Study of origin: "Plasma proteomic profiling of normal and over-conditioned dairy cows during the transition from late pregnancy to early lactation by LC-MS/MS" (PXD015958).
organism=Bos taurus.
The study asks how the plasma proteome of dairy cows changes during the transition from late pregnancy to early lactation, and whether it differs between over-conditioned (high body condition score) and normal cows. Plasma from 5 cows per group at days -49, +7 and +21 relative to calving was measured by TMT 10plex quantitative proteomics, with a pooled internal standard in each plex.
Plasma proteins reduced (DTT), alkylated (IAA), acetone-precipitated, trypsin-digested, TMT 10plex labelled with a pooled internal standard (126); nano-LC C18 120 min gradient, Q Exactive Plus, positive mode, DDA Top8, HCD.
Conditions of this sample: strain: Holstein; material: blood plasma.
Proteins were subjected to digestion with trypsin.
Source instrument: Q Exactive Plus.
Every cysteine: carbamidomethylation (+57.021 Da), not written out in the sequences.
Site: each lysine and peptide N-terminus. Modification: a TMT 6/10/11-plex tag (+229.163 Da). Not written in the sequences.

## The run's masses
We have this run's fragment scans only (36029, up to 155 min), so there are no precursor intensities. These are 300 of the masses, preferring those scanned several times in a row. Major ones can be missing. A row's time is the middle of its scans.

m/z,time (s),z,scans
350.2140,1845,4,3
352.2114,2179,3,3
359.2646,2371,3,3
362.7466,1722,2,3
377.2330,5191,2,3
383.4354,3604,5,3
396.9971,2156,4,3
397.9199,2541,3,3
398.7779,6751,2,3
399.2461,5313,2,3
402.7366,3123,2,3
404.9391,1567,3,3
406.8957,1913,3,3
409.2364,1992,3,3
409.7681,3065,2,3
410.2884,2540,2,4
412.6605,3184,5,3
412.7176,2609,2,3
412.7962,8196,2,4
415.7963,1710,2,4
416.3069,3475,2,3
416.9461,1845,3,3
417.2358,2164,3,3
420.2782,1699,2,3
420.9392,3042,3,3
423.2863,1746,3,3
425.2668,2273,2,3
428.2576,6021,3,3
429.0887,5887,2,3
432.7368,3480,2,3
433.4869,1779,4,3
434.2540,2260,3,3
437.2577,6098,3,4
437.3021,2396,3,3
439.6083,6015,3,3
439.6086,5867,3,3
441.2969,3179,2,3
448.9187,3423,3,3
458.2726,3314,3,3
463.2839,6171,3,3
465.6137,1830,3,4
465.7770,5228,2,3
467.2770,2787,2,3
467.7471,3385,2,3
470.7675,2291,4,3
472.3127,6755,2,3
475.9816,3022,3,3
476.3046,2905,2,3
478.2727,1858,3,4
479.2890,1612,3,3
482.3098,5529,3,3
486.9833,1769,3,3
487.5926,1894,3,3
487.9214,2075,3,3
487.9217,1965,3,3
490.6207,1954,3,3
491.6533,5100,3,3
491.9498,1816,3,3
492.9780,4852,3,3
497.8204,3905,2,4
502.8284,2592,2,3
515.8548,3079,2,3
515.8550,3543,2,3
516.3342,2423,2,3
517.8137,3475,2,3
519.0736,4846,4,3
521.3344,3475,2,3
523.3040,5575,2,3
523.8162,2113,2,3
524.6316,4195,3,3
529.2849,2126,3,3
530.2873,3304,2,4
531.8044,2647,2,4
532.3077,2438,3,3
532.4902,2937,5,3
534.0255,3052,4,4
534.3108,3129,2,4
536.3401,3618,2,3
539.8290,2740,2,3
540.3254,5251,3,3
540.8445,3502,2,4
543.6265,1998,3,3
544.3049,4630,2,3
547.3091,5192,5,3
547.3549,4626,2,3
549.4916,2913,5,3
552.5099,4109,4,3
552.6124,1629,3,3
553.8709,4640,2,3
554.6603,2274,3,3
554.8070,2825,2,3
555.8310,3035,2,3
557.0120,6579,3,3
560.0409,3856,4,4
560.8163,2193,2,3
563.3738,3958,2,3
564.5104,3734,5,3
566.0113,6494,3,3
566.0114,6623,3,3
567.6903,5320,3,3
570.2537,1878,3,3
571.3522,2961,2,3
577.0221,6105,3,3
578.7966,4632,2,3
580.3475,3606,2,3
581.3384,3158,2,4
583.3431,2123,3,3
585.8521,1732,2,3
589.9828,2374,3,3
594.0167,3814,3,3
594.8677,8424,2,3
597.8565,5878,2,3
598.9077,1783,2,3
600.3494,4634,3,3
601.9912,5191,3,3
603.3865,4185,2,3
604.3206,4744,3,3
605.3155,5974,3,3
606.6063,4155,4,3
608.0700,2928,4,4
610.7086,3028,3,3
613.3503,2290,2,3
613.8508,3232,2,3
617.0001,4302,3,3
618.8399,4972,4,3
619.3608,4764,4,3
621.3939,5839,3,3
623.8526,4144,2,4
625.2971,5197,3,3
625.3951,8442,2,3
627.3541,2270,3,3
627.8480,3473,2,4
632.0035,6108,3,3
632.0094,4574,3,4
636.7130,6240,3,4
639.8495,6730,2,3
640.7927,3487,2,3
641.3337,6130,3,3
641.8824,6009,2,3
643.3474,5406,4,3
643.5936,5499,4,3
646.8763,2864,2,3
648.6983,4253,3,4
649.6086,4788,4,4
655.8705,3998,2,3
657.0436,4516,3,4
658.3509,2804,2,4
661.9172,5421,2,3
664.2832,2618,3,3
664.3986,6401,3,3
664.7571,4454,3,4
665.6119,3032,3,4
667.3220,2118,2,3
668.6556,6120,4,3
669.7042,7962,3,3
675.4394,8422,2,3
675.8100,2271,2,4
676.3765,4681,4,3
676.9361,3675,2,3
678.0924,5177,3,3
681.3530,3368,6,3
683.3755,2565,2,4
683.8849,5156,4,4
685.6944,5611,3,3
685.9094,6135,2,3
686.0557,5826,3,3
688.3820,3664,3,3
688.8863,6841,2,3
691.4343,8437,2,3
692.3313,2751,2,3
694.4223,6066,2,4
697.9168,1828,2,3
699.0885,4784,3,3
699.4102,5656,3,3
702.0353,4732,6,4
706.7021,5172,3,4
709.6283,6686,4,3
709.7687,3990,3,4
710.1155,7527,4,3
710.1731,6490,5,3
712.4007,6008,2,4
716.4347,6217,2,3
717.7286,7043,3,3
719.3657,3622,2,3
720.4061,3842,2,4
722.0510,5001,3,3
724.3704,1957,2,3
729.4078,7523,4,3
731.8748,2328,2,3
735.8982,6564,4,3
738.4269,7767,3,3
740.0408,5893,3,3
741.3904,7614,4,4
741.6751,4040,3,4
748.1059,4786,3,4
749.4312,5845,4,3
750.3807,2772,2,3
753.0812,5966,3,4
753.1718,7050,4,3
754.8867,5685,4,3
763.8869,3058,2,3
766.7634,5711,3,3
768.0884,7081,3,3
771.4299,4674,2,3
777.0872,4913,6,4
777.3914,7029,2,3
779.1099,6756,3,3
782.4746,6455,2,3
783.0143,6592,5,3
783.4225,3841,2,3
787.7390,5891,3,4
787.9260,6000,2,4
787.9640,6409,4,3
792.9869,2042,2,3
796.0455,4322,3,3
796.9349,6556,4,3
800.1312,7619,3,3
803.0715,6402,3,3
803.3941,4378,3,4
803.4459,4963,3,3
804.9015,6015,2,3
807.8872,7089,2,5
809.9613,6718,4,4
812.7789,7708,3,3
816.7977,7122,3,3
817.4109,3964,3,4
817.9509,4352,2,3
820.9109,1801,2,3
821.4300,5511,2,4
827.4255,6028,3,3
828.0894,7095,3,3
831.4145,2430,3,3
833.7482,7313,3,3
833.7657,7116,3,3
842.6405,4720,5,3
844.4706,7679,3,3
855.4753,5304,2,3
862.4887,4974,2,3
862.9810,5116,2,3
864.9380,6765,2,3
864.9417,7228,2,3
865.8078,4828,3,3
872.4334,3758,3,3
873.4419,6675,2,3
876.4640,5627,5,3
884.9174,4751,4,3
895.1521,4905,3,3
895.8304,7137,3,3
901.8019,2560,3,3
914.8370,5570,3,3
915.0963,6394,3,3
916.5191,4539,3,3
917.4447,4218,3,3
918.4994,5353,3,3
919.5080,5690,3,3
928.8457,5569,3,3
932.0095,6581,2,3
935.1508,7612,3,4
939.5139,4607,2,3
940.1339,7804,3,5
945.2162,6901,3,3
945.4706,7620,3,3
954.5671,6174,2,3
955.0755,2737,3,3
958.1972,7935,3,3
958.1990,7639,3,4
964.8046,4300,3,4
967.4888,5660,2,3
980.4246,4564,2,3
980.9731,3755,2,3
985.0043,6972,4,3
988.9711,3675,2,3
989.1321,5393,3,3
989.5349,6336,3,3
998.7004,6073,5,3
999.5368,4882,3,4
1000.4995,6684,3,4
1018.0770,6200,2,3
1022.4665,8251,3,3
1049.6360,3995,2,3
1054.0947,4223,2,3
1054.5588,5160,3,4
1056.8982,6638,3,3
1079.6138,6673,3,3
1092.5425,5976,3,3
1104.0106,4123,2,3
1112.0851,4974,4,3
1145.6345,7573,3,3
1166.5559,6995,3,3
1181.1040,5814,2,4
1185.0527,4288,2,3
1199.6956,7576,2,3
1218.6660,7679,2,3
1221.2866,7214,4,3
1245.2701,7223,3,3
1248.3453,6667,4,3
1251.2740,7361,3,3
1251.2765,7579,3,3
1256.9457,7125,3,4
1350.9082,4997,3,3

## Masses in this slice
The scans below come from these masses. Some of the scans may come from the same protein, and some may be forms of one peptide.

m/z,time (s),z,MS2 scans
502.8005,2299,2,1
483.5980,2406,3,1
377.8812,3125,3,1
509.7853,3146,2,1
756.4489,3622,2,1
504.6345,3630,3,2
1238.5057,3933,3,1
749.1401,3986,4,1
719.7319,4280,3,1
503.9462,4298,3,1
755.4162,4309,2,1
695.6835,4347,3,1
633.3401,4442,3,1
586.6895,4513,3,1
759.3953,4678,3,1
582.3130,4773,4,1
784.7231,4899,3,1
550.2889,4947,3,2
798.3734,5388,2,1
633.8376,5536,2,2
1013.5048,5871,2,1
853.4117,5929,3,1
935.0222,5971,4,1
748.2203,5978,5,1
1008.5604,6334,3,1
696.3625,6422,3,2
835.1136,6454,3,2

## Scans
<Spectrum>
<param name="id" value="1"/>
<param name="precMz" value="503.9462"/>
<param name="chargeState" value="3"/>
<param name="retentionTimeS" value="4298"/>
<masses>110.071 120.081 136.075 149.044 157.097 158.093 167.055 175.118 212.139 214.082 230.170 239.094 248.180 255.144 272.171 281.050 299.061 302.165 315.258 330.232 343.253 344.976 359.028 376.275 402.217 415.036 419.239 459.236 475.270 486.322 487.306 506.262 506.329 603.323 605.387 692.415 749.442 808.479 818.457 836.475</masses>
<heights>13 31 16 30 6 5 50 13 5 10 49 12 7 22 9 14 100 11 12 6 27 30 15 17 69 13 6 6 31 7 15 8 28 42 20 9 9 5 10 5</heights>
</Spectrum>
What each peak is:
120.08 → imm F
136.08 → imm Y
158.09 → y1-NH3
175.12 → y1
230.17 → whole tag
255.14 → y2-NH3
272.17 → y2
302.17 → y5++
315.26 → a1
343.25 → b1
419.24 → y3
603.32 → y5
605.39 → b3
692.42 → b4
749.44 → b5
808.48 → a6
818.46 → b6-H2O
836.48 → b6
Possible identities: {"IYVSGSAPSFPR": "high, 99%"}

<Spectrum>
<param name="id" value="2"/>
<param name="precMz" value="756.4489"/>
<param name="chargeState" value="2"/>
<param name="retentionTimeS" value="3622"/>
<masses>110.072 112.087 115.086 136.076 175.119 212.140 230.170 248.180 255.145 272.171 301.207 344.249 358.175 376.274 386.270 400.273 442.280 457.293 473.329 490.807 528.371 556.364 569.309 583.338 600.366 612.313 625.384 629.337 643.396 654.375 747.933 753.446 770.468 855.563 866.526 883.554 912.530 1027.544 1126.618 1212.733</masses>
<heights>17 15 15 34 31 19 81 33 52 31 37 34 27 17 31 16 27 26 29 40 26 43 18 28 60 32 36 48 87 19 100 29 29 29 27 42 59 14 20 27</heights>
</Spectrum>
What each peak is:
112.09 → imm R-NH3
136.08 → imm Y
175.12 → y1
230.17 → whole tag
255.15 → y2-NH3
272.17 → y2
358.18 → internal-PPY
386.27 → b1
442.28 → b6++
490.81 → b7++
583.34 → b3-NH3
600.37 → b3
612.31 → y5-NH3
629.34 → y5
654.38 → b4-NH3
747.93 → precursor-NH3++
753.45 → b5-NH3
770.47 → b5
855.56 → a6
866.53 → b6-NH3
883.55 → b6
912.53 → y8
1126.62 → y10
Possible identities: {"RVDAVIPPYPR": "high, 99%"}

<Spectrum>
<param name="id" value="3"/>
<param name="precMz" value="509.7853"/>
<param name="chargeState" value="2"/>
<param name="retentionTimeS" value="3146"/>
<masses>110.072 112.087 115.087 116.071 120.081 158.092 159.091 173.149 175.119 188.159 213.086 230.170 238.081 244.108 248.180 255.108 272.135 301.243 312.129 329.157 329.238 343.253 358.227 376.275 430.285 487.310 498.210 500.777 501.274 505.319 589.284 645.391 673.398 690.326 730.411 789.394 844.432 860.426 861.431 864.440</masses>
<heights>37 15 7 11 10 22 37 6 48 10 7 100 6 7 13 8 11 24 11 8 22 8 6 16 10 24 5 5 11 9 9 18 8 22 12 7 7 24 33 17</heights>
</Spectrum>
What each peak is:
112.09 → imm R-NH3
158.09 → y1-NH3
159.09 → imm W
175.12 → y1
230.17 → whole tag
244.11 → internal-GW
272.14 → y2-NH3
301.24 → a1
329.16 → y3-NH3
329.24 → b1
430.29 → b2
487.31 → b3
500.78 → precursor-H2O++
501.27 → precursor-NH3++
589.28 → y5
645.39 → a4
673.40 → b4
690.33 → y6
730.41 → b5
Possible identities: {"VTGWGNR": "high, 99%"}

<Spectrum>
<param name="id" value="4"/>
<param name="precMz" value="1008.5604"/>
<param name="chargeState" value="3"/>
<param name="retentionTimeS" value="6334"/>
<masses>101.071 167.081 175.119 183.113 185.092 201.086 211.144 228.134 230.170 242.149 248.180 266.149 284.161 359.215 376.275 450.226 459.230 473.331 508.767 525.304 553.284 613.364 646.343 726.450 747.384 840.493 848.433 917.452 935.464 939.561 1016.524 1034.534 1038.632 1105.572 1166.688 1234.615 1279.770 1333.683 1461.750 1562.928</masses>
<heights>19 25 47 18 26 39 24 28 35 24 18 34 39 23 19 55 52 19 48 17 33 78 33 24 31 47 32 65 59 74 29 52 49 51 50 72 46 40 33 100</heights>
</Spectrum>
What each peak is:
101.07 → imm Q
167.08 → internal-PS-H2O
175.12 → y1
185.09 → internal-PS
201.09 → internal-AE
211.14 → internal-LP
228.13 → internal-VQ
230.17 → whole tag
242.15 → internal-LQ
266.15 → internal-PSV-H2O
284.16 → internal-PSV
359.22 → b1
525.30 → internal-PSVLQ
613.36 → y5
646.34 → b3
726.45 → y6
747.38 → b4
840.49 → y7
848.43 → b5
917.45 → b6-H2O
935.46 → b6
939.56 → y8
1016.52 → b7-H2O
1034.53 → b7
1038.63 → y9
1105.57 → b8
1166.69 → y10
1234.62 → b9
1279.77 → y11
1333.68 → b10
1461.75 → b11
1562.93 → y14
Possible identities: {"ETWTTSVAEVQPSVLQVVNLPLVER": "high, 99%"}

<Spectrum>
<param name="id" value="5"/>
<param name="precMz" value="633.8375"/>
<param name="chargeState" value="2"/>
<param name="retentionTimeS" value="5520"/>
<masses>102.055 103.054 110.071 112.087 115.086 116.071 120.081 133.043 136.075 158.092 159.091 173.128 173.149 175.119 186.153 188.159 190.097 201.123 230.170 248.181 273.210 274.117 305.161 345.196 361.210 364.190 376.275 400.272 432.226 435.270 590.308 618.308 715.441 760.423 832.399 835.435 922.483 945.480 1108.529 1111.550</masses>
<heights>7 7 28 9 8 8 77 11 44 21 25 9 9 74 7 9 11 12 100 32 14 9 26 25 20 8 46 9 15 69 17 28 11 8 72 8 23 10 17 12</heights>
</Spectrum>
What each peak is:
112.09 → imm R-NH3
120.08 → imm F
158.09 → y1-NH3
159.09 → imm W
175.12 → y1
230.17 → whole tag
274.12 → internal-SW
305.16 → y2-NH3
345.20 → b1
432.23 → b2
435.27 → y3
590.31 → a3
618.31 → b3
832.40 → b5
835.44 → y6
922.48 → y7
945.48 → b6
Possible identities: {"DSWVDIFR": "high, 99%"}

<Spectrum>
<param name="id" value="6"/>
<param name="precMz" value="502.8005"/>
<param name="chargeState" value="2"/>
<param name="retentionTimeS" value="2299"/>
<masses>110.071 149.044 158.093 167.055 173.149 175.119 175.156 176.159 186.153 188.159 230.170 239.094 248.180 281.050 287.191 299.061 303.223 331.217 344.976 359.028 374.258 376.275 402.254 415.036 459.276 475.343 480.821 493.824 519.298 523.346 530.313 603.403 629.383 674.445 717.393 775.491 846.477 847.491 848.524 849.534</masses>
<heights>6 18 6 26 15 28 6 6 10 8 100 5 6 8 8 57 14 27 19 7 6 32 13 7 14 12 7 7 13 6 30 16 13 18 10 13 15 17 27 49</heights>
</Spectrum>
What each peak is:
158.09 → y1-NH3
175.12 → y1
230.17 → whole tag
303.22 → a1
331.22 → b1
519.30 → b3
717.39 → b5
Possible identities: {"TTSPTLR": "low, 40%"}

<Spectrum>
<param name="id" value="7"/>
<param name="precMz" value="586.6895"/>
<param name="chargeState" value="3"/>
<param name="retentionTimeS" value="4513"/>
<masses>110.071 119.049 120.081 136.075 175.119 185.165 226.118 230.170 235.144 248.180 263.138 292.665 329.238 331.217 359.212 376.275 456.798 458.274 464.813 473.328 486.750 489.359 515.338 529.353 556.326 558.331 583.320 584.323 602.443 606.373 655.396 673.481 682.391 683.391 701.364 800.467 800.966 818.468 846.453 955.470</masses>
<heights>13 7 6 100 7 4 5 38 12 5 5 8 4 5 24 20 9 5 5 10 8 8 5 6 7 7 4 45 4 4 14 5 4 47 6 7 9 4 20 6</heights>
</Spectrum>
What each peak is:
230.17 → whole tag
331.22 → a1
359.21 → b1
376.28 → y1
486.75 → b6++
489.36 → y2
529.35 → y7++
602.44 → y3
673.48 → y4
701.36 → b4
955.47 → b6-NH3
Possible identities: {"ENLDRDIALLK": "high, 99%"}

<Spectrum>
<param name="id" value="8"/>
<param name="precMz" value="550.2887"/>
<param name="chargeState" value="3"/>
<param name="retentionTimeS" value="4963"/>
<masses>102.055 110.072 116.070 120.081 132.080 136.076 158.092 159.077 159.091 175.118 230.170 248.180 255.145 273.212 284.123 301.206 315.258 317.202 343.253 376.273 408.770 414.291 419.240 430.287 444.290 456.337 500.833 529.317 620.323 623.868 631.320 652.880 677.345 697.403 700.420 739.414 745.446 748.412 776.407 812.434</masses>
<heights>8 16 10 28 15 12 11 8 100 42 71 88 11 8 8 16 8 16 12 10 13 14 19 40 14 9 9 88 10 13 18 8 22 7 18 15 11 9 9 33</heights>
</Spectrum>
What each peak is:
102.06 → imm E
120.08 → imm F
158.09 → y1-NH3
175.12 → y1
230.17 → whole tag
255.15 → y2-NH3
419.24 → y3
620.32 → b3
631.32 → y5
677.35 → b4
776.41 → b5
Possible identities: {"FQDGVLEPDFPR": "high, 99%"}

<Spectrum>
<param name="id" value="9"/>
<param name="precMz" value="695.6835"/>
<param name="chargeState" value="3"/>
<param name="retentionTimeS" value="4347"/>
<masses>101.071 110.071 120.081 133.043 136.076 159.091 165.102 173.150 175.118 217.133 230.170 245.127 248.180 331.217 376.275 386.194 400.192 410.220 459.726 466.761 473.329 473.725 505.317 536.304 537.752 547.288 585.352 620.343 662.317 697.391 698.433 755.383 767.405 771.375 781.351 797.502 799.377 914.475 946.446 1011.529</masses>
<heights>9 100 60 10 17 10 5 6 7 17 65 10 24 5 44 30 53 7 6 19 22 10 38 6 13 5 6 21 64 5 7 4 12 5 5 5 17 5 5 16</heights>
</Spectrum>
What each peak is:
101.07 → imm Q
110.07 → imm H
120.08 → imm F
217.13 → internal-PF-CO
230.17 → whole tag
245.13 → internal-PF
331.22 → b1
376.28 → y1
400.19 → b5++
473.73 → b6++
505.32 → y2
537.75 → b7++
547.29 → b3
620.34 → y3
662.32 → b4
767.41 → y4
771.38 → a5
799.38 → b5
914.48 → y5
946.45 → b6
1011.53 → y6
Possible identities: {"TSEDHFQPFFN(+0.98)EK": "high, 99%"}

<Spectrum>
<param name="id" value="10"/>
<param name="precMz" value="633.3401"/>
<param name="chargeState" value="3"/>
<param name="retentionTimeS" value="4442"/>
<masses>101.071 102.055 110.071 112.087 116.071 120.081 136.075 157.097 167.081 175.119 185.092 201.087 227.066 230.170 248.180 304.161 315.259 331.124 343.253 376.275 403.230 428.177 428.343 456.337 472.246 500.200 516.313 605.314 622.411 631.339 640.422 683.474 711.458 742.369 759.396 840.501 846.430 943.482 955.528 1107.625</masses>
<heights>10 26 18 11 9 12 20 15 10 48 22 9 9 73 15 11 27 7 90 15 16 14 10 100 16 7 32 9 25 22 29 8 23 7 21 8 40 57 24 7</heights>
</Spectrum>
What each peak is:
101.07 → imm Q
102.06 → imm E
112.09 → imm R-NH3
157.10 → internal-PS-CO
167.08 → internal-PS-H2O
175.12 → y1
185.09 → internal-PS
201.09 → internal-AE
230.17 → whole tag
304.16 → y2
315.26 → a1
331.12 → internal-SQD
343.25 → b1
403.23 → y3
428.18 → internal-DPSQ
428.34 → a2
456.34 → b2
472.25 → y8++
500.20 → internal-PSAED
516.31 → y4
622.41 → b4-H2O
631.34 → y5
640.42 → b4
711.46 → b5
742.37 → y6-NH3
759.40 → y6
840.50 → b6
846.43 → y7
943.48 → y8
955.53 → b7
Possible identities: {"IIPSAEDPSQDIVER": "high, 99%"}

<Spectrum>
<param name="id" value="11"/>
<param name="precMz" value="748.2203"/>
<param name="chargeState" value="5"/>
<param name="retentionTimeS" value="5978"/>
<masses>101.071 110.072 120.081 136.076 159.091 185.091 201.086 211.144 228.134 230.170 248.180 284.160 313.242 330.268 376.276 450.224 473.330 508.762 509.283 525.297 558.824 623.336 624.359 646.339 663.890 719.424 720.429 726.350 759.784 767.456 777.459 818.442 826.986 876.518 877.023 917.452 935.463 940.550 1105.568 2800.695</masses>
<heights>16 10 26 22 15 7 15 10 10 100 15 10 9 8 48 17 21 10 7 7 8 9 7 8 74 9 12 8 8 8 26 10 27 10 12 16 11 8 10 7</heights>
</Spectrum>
Relative to scan 4, the neutral mass is about 713.41 Da heavier. The peaks in common include scan 4's b3, b6 and b8.
What each peak is:
101.07 → imm Q
159.09 → imm W
185.09 → internal-PS
201.09 → internal-AE
211.14 → internal-LP
228.13 → internal-VQ
230.17 → whole tag
284.16 → internal-PSV
376.28 → y1
509.28 → y6++
558.82 → y7++
646.34 → b3
663.89 → y9++
720.43 → y10++
777.46 → y11++
826.99 → y12++
876.52 → y13++
877.02 → y13++ M+1
917.45 → b6-H2O
935.46 → b6
940.55 → y14++
1105.57 → b8
Possible identities: {"ETWTTSVAEVQPSVLQVVNLPLVERPVCK": "fairly high, 90%"}

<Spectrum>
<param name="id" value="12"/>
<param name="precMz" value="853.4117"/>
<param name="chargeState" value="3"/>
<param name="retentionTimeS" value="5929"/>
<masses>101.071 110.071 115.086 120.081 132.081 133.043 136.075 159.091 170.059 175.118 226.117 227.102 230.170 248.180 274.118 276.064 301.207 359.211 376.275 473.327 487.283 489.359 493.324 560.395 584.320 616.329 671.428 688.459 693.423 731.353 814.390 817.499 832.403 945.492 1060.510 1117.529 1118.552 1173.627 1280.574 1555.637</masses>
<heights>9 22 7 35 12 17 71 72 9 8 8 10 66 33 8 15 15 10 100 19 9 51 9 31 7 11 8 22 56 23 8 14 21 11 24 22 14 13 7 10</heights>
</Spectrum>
What each peak is:
101.07 → imm Q
133.04 → imm C(cam)
136.08 → imm Y
159.09 → imm W
230.17 → whole tag
276.06 → internal-CD
301.21 → b1
376.28 → y1
487.28 → b2
489.36 → y2
560.40 → y3
616.33 → b3
671.43 → y4-NH3
688.46 → y4
731.35 → b4
814.39 → b5-H2O
817.50 → y5
832.40 → b5
945.49 → b6
1060.51 → b7
1117.53 → b8
1555.64 → b11
Possible identities: {"AWEDTLDGYCDWEQAIK": "high, 99%"}

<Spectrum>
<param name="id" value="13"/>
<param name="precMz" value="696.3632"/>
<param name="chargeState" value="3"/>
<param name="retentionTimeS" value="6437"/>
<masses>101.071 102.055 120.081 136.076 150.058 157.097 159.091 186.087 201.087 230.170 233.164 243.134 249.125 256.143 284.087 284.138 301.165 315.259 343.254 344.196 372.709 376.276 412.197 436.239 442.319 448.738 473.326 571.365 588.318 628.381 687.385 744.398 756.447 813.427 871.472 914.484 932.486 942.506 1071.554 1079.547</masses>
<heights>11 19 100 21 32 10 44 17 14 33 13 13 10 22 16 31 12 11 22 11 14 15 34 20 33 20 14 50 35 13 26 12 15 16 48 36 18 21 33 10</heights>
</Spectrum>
What each peak is:
101.07 → imm Q
102.06 → imm E
150.06 → y1
159.09 → imm W
230.17 → whole tag
249.13 → y2
315.26 → a1
343.25 → b1
412.20 → internal-PWQ
442.32 → b2
571.37 → b3
628.38 → b4
756.45 → b5
871.47 → b6
942.51 → b7
1071.55 → b8
Possible identities: {"IVEGQDAEVGLSPWQVM": "high, 99%"}

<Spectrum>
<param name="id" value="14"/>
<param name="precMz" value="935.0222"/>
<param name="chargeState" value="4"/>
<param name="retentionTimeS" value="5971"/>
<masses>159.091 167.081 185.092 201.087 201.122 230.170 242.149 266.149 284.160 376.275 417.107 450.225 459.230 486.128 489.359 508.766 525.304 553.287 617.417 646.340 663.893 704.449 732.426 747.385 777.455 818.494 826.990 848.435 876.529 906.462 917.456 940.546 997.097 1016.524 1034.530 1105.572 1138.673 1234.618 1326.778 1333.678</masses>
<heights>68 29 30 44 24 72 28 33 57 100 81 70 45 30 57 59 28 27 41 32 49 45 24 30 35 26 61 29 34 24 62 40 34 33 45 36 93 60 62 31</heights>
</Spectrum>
The same neutral mass as scan 11, at another charge and at about the same time. Shared peaks include scan 11's b3, b8, y1, y9++, y11++, y12++, y13++ and y14++.
What each peak is:
159.09 → imm W
167.08 → internal-PS-H2O
185.09 → internal-PS
201.09 → internal-AE
230.17 → whole tag
242.15 → internal-LQ
266.15 → internal-PSV-H2O
284.16 → internal-PSV
376.28 → y1
525.30 → internal-PSVLQ
646.34 → b3
663.89 → y9++
732.43 → y4
747.39 → b4
777.46 → y11++
826.99 → y12++
848.44 → b5
876.53 → y13++
917.46 → b6-H2O
940.55 → y14++
997.10 → y15++
1016.52 → b7-H2O
1034.53 → b7
1105.57 → b8
1138.67 → y18++
1234.62 → b9
1326.78 → y9
1333.68 → b10
Possible identities: {"ETWTTSVAEVQPSVLQVVNLPLVERPVCK": "high, 99%"}

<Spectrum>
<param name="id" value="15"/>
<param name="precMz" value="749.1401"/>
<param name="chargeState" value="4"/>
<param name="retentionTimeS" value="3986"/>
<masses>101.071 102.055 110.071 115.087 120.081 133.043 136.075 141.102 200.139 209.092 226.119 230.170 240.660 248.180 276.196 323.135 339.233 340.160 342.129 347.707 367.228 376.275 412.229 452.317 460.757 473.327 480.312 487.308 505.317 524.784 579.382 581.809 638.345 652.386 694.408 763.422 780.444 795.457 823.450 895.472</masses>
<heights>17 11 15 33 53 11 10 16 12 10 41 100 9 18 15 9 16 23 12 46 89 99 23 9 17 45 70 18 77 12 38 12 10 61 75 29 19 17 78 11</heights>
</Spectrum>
What each peak is:
101.07 → imm Q
102.06 → imm E
120.08 → imm F
133.04 → imm C(cam)
136.08 → imm Y
230.17 → whole tag
340.16 → internal-PGQG
347.71 → y4++
376.28 → y1
412.23 → y5++
460.76 → y6++
524.78 → y7++
694.41 → y4
823.45 → y5
Possible identities: {"SCKYYSCPPGQGVQPEGNFK as its M+3 isotope": "medium, 70%"}

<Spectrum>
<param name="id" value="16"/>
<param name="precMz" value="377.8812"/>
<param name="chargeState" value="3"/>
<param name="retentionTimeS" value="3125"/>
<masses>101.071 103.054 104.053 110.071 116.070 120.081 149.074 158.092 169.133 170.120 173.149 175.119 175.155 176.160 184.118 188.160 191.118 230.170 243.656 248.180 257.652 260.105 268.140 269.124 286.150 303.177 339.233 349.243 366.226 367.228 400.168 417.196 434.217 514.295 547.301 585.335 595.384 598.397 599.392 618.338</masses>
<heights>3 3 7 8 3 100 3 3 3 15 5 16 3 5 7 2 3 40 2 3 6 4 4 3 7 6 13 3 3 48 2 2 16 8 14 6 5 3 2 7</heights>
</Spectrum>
What each peak is:
101.07 → imm Q
104.05 → imm M
110.07 → imm H
120.08 → imm F
158.09 → y1-NH3
175.12 → y1
184.12 → b1++
230.17 → whole tag
257.65 → b2++
260.11 → internal-MQ
286.15 → y2-NH3
303.18 → y2
339.23 → a1
367.23 → b1
434.22 → y3
514.30 → b2
547.30 → y4
585.34 → b3
618.34 → y5
Possible identities: {"HFALMQR": "high, 99%"}

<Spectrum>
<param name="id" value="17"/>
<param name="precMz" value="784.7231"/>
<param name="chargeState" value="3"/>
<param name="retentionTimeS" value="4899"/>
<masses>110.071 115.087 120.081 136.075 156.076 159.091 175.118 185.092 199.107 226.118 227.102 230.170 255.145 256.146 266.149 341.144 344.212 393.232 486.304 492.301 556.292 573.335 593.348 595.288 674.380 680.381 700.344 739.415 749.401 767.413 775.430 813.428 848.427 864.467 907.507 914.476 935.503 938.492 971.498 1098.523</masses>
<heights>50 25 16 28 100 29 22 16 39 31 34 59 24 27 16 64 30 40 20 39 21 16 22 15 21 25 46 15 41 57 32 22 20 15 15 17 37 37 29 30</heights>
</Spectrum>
What each peak is:
136.08 → imm Y
159.09 → imm W
175.12 → y1
230.17 → whole tag
344.21 → b1
486.30 → y4
556.29 → b3
573.34 → y5
674.38 → y6
700.34 → b5
775.43 → y7
813.43 → b6
914.48 → b7
938.49 → y8
971.50 → b8
1098.52 → y9
Possible identities: {"NPDGSITGPWCYTTSPTLR": "high, 99%"}

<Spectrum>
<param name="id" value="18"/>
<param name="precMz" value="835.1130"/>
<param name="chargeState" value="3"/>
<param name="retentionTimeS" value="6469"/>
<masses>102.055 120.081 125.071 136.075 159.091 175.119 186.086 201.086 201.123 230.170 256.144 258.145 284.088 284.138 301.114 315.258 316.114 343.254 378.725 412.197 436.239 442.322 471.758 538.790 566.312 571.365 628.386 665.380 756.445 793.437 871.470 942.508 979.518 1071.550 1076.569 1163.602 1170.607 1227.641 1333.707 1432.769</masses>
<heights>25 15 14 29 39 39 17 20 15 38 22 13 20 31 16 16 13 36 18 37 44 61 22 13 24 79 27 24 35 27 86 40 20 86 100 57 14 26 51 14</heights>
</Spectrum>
Against scan 13, this peptide measures about 416.25 Da heavier. The peaks in common include scan 13's b1, b2, b3, b4, b5, b6, b7 and b8. Moved by the same mass: scan 13's y1 to 566.31 (y4 here), y2 to 665.38 (y5 here).
What each peak is:
102.06 → imm E
120.08 → imm F
159.09 → imm W
175.12 → y1
186.09 → internal-GQ
201.09 → internal-AE
201.12 → internal-LS
230.17 → whole tag
256.14 → internal-PW-CO
258.15 → internal-GLS
284.14 → internal-PW
301.11 → internal-GQD
315.26 → a1
316.11 → internal-DAE
343.25 → b1
412.20 → internal-PWQ
442.32 → b2
538.79 → y8++
566.31 → y4
571.37 → b3
628.39 → b4
665.38 → y5
756.45 → b5
793.44 → y6
871.47 → b6
942.51 → b7
979.52 → y7
1071.55 → b8
1076.57 → y8
1163.60 → y9
1227.64 → b10
1333.71 → y11
1432.77 → y12
Possible identities: {"IVEGQDAEVGLSPWQVMLFR": "high, 99%"}

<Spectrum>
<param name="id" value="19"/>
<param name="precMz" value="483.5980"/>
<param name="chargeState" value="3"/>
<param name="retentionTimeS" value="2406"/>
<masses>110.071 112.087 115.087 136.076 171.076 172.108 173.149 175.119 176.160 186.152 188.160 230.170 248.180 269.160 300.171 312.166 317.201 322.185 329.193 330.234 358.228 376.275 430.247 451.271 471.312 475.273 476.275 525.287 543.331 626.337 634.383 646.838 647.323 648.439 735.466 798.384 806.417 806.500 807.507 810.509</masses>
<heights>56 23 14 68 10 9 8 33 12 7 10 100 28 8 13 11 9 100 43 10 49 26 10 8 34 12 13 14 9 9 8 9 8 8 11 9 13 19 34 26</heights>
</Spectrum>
What each peak is:
112.09 → imm R-NH3
136.08 → imm Y
175.12 → y1
230.17 → whole tag
312.17 → y3-NH3
322.19 → y6++
329.19 → y3
330.23 → a1
358.23 → b1
471.31 → b2
525.29 → y5-NH3
626.34 → y6-NH3
798.38 → y8-NH3
806.42 → b5
Possible identities: {"QLYGDTGRPGR": "high, 99%"}

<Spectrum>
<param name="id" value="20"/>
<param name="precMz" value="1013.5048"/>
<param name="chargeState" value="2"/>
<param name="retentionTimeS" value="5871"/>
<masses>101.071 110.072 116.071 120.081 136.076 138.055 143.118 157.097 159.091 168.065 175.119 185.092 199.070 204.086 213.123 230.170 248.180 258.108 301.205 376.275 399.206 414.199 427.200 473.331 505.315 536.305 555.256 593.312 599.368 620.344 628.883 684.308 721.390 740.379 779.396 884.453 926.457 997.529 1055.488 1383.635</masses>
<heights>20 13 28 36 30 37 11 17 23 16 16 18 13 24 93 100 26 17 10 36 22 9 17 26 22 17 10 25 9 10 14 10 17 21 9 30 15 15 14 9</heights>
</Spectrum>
What each peak is: no ion series assigned
Possible identities: none found

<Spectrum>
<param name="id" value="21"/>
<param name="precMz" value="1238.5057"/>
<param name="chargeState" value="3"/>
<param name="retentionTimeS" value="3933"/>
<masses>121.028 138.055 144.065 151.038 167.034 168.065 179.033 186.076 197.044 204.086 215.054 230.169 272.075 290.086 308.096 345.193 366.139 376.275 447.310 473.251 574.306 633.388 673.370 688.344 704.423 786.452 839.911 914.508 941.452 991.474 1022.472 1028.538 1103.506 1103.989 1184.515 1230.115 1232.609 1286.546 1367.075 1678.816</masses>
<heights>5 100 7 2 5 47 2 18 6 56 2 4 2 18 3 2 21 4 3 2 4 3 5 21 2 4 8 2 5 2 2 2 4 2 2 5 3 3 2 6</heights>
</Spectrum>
What each peak is:
138.06 → oxonium HexNAc fragment
144.07 → oxonium HexNAc fragment
168.07 → oxonium HexNAc-2H2O
186.08 → oxonium HexNAc-H2O
204.09 → oxonium HexNAc
230.17 → whole tag
290.09 → oxonium NeuGc-H2O
308.10 → oxonium NeuGc
366.14 → oxonium HexHexNAc
473.25 → b2
673.37 → b4
688.34 → y6
839.91 → Y1++
941.45 → Y2++
1022.47 → Y3++
1103.51 → Y4++
1184.52 → Y5++
1678.82 → Y1
Possible identities: {"EN(+2236.76)ISDPTSPMR as its M+1 isotope": "fairly high, 90%"}

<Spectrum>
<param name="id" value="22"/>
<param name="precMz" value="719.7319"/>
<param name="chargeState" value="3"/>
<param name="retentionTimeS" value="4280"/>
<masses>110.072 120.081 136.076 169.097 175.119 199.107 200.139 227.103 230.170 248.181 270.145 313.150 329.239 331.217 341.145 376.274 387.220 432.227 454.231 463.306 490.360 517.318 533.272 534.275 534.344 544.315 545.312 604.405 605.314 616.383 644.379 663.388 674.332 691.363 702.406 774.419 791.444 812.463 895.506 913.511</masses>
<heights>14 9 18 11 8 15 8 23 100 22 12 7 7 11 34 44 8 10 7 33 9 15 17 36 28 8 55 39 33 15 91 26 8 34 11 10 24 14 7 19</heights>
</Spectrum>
What each peak is:
169.10 → internal-PA
199.11 → internal-TP
227.10 → internal-PE
230.17 → whole tag
270.15 → internal-PAT
341.15 → internal-PEN
376.27 → y1
387.22 → y5-H2O++
432.23 → b2
454.23 → internal-PENI
463.31 → y2
517.32 → a3
534.34 → y3
545.31 → b3
616.38 → a4
644.38 → b4
663.39 → y4
774.42 → y5-NH3
791.44 → y5
812.46 → b6
895.51 → b7-H2O
913.51 → b7
Possible identities: {"DSLVPATPENIQEASK": "high, 99%"}

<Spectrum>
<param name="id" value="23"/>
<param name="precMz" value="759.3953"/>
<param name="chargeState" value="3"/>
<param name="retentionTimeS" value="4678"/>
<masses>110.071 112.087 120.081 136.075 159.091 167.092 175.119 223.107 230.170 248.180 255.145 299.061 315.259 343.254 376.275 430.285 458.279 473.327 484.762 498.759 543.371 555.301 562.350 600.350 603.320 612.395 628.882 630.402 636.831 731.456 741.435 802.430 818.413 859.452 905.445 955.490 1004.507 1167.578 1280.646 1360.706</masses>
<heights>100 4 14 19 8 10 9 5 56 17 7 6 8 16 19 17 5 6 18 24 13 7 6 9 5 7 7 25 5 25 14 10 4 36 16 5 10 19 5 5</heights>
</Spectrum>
Against scan 1, the neutral mass is about 766.35 Da heavier. Shared peaks include scan 1's b1, y1 and y5.
What each peak is:
110.07 → imm H
112.09 → imm R-NH3
120.08 → imm F
136.08 → imm Y
175.12 → y1
230.17 → whole tag
255.15 → y2-NH3
315.26 → a1
343.25 → b1
430.29 → a2
458.28 → b2
498.76 → b8++
555.30 → b9++
600.35 → b4
603.32 → y5
636.83 → b10++
802.43 → b6
818.41 → y8
859.45 → b7
905.45 → y9
1004.51 → y10
1167.58 → y11
1280.65 → y12
Possible identities: {"LDAAMAGHIYVSGSAPSFPR": "high, 99%"}

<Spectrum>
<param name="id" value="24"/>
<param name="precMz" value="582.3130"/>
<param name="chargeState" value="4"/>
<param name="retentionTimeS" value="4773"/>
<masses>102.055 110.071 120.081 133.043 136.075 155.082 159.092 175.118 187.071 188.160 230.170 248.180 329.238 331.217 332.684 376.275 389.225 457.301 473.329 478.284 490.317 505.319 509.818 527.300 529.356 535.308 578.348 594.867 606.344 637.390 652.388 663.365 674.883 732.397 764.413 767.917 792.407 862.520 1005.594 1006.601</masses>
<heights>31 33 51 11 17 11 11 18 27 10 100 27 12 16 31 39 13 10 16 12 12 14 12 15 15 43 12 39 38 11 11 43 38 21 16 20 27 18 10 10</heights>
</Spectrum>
What each peak is:
102.06 → imm E
120.08 → imm F
133.04 → imm C(cam)
187.07 → internal-GE
230.17 → whole tag
331.22 → b1
376.28 → y1
478.28 → b2
505.32 → y2
509.82 → y6++
535.31 → b3
578.35 → a4
594.87 → y8++
606.34 → b4
652.39 → y3
663.37 → b5
674.88 → y9++
732.40 → y10++
764.41 → a6
767.92 → y11++
792.41 → b6
862.52 → y5
Possible identities: {"TFGAGEADCGLRPLFEK": "high, 99%"}

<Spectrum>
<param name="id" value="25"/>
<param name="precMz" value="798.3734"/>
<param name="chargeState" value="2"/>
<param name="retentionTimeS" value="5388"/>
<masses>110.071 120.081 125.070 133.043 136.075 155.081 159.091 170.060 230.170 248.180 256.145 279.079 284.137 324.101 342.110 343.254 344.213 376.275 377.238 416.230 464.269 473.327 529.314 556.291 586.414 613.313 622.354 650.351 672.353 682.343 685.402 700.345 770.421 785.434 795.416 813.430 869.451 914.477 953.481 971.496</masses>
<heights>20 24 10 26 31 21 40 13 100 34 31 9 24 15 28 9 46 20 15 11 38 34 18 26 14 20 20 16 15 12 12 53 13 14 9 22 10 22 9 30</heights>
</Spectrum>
Relative to scan 17, this peptide measures about 756.42 Da lighter. Recurring here: that scan's b1, b3, b5, b6, b7 and b8. Shifted by that mass: that scan's y9 to 342.11 (y2 here).
What each peak is:
133.04 → imm C(cam)
136.08 → imm Y
159.09 → imm W
230.17 → whole tag
324.10 → y2-H2O
342.11 → y2
344.21 → b1
556.29 → b3
613.31 → b4
672.35 → a5
700.35 → b5
785.43 → a6
795.42 → b6-H2O
813.43 → b6
914.48 → b7
953.48 → b8-H2O
971.50 → b8
Possible identities: {"NPDGSITGPWCY": "high, 99%"}

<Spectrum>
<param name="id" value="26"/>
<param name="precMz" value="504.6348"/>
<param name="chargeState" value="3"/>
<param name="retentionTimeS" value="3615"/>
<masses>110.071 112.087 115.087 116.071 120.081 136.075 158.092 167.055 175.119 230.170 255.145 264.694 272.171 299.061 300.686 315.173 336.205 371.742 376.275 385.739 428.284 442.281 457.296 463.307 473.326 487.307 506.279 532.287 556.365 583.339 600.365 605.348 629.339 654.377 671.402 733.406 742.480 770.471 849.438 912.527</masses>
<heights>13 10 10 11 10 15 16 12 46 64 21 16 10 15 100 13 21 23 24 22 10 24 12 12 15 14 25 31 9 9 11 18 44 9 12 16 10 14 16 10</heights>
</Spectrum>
Same neutral mass as scan 2, in a different charge state and at about the same time. The peaks in common include scan 2's b3, b5, b6++, y1, y2, y5 and y8.
What each peak is:
112.09 → imm R-NH3
136.08 → imm Y
158.09 → y1-NH3
175.12 → y1
230.17 → whole tag
255.15 → y2-NH3
272.17 → y2
300.69 → b3++
315.17 → y5++
336.21 → b4++
385.74 → b5++
442.28 → b6++
532.29 → y4
583.34 → b3-NH3
600.37 → b3
629.34 → y5
654.38 → b4-NH3
671.40 → b4
742.48 → a5
770.47 → b5
912.53 → y8
Possible identities: {"RVDAVIPPYPR": "high, 99%"}

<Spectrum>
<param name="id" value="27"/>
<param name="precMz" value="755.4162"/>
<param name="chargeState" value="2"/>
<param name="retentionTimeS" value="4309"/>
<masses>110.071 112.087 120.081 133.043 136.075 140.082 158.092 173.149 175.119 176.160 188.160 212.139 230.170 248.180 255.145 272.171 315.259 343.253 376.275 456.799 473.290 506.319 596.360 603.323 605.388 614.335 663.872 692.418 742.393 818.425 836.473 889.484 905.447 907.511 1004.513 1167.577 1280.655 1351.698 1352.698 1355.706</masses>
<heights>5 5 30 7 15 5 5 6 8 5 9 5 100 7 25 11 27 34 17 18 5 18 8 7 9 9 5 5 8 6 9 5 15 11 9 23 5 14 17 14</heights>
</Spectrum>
The same neutral mass as scan 1, at another charge and at about the same time. Shared peaks include scan 1's b1, b3, b4, b6, y1, y2 and y5.
What each peak is:
112.09 → imm R-NH3
120.08 → imm F
136.08 → imm Y
158.09 → y1-NH3
175.12 → y1
230.17 → whole tag
255.15 → y2-NH3
272.17 → y2
315.26 → a1
343.25 → b1
506.32 → b2
603.32 → y5
605.39 → b3
692.42 → b4
818.43 → y8
836.47 → b6
889.48 → b7-H2O
905.45 → y9
907.51 → b7
1004.51 → y10
1167.58 → y11
Possible identities: {"IYVSGSAPSFPR": "high, 99%"}

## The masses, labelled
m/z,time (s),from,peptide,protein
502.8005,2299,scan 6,TTSPTLR (only a guess),"F2, if the peptide is right"
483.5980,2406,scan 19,QLYGDTGRPGR,C8G
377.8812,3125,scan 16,HFALMQR,VTN
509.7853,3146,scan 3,VTGWGNR,F2
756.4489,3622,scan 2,RVDAVIPPYPR,VTN
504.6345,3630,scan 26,RVDAVIPPYPR,VTN
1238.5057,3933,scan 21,EN(+2236.76)ISDPTSPMR as its M+1 isotope,JCHAIN
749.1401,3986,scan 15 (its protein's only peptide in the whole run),SCKYYSCPPGQGVQPEGNFK as its M+3 isotope (uncertain),"TNFRSF18, if the peptide is right (rests on one peptide)"
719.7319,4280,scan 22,DSLVPATPENIQEASK,ITIH3
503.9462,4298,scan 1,IYVSGSAPSFPR,VTN
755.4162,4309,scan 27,IYVSGSAPSFPR,VTN
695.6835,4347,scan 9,TSEDHFQPFFN(+0.98)EK,F2
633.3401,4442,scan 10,IIPSAEDPSQDIVER,JCHAIN
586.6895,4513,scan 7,ENLDRDIALLK,F2
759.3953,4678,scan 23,LDAAMAGHIYVSGSAPSFPR,VTN
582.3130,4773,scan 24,TFGAGEADCGLRPLFEK,F2
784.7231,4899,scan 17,NPDGSITGPWCYTTSPTLR,F2
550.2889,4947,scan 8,FQDGVLEPDFPR,VTN
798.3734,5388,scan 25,NPDGSITGPWCY,F2
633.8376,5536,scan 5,DSWVDIFR,VTN
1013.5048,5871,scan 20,unassigned,-
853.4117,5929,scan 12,AWEDTLDGYCDWEQAIK,ECM1
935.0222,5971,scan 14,ETWTTSVAEVQPSVLQVVNLPLVERPVCK,F2
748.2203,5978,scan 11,ETWTTSVAEVQPSVLQVVNLPLVERPVCK,F2
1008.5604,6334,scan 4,ETWTTSVAEVQPSVLQVVNLPLVER,F2
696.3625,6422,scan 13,IVEGQDAEVGLSPWQVM,F2
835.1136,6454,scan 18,IVEGQDAEVGLSPWQVMLFR,F2

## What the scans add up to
- Scans 1, 2, 5, 8, 16, 23, 26 and 27: 6 peptides of Vitronectin (VTN, Q3ZBS7). These scans cover residues 226-237, 300-314, 342-361 and 451-461 of its 476 residues.
- Scans 3, 4, 7, 9, 11, 13, 14, 17, 18, 24 and 25: 10 peptides of Prothrombin (F2, P00735). These scans cover residues 160-178, 318-347, 367-386, 460-470, 504-510 and 512-540 of its 625 residues. Scan 6 may belong here too.
- Scans 10 and 21: 2 peptides of Joining chain of multimeric IgA and IgM (JCHAIN, A0AAA9SFD8). These scans cover residues 101-115 and 127-137 of its 214 residues.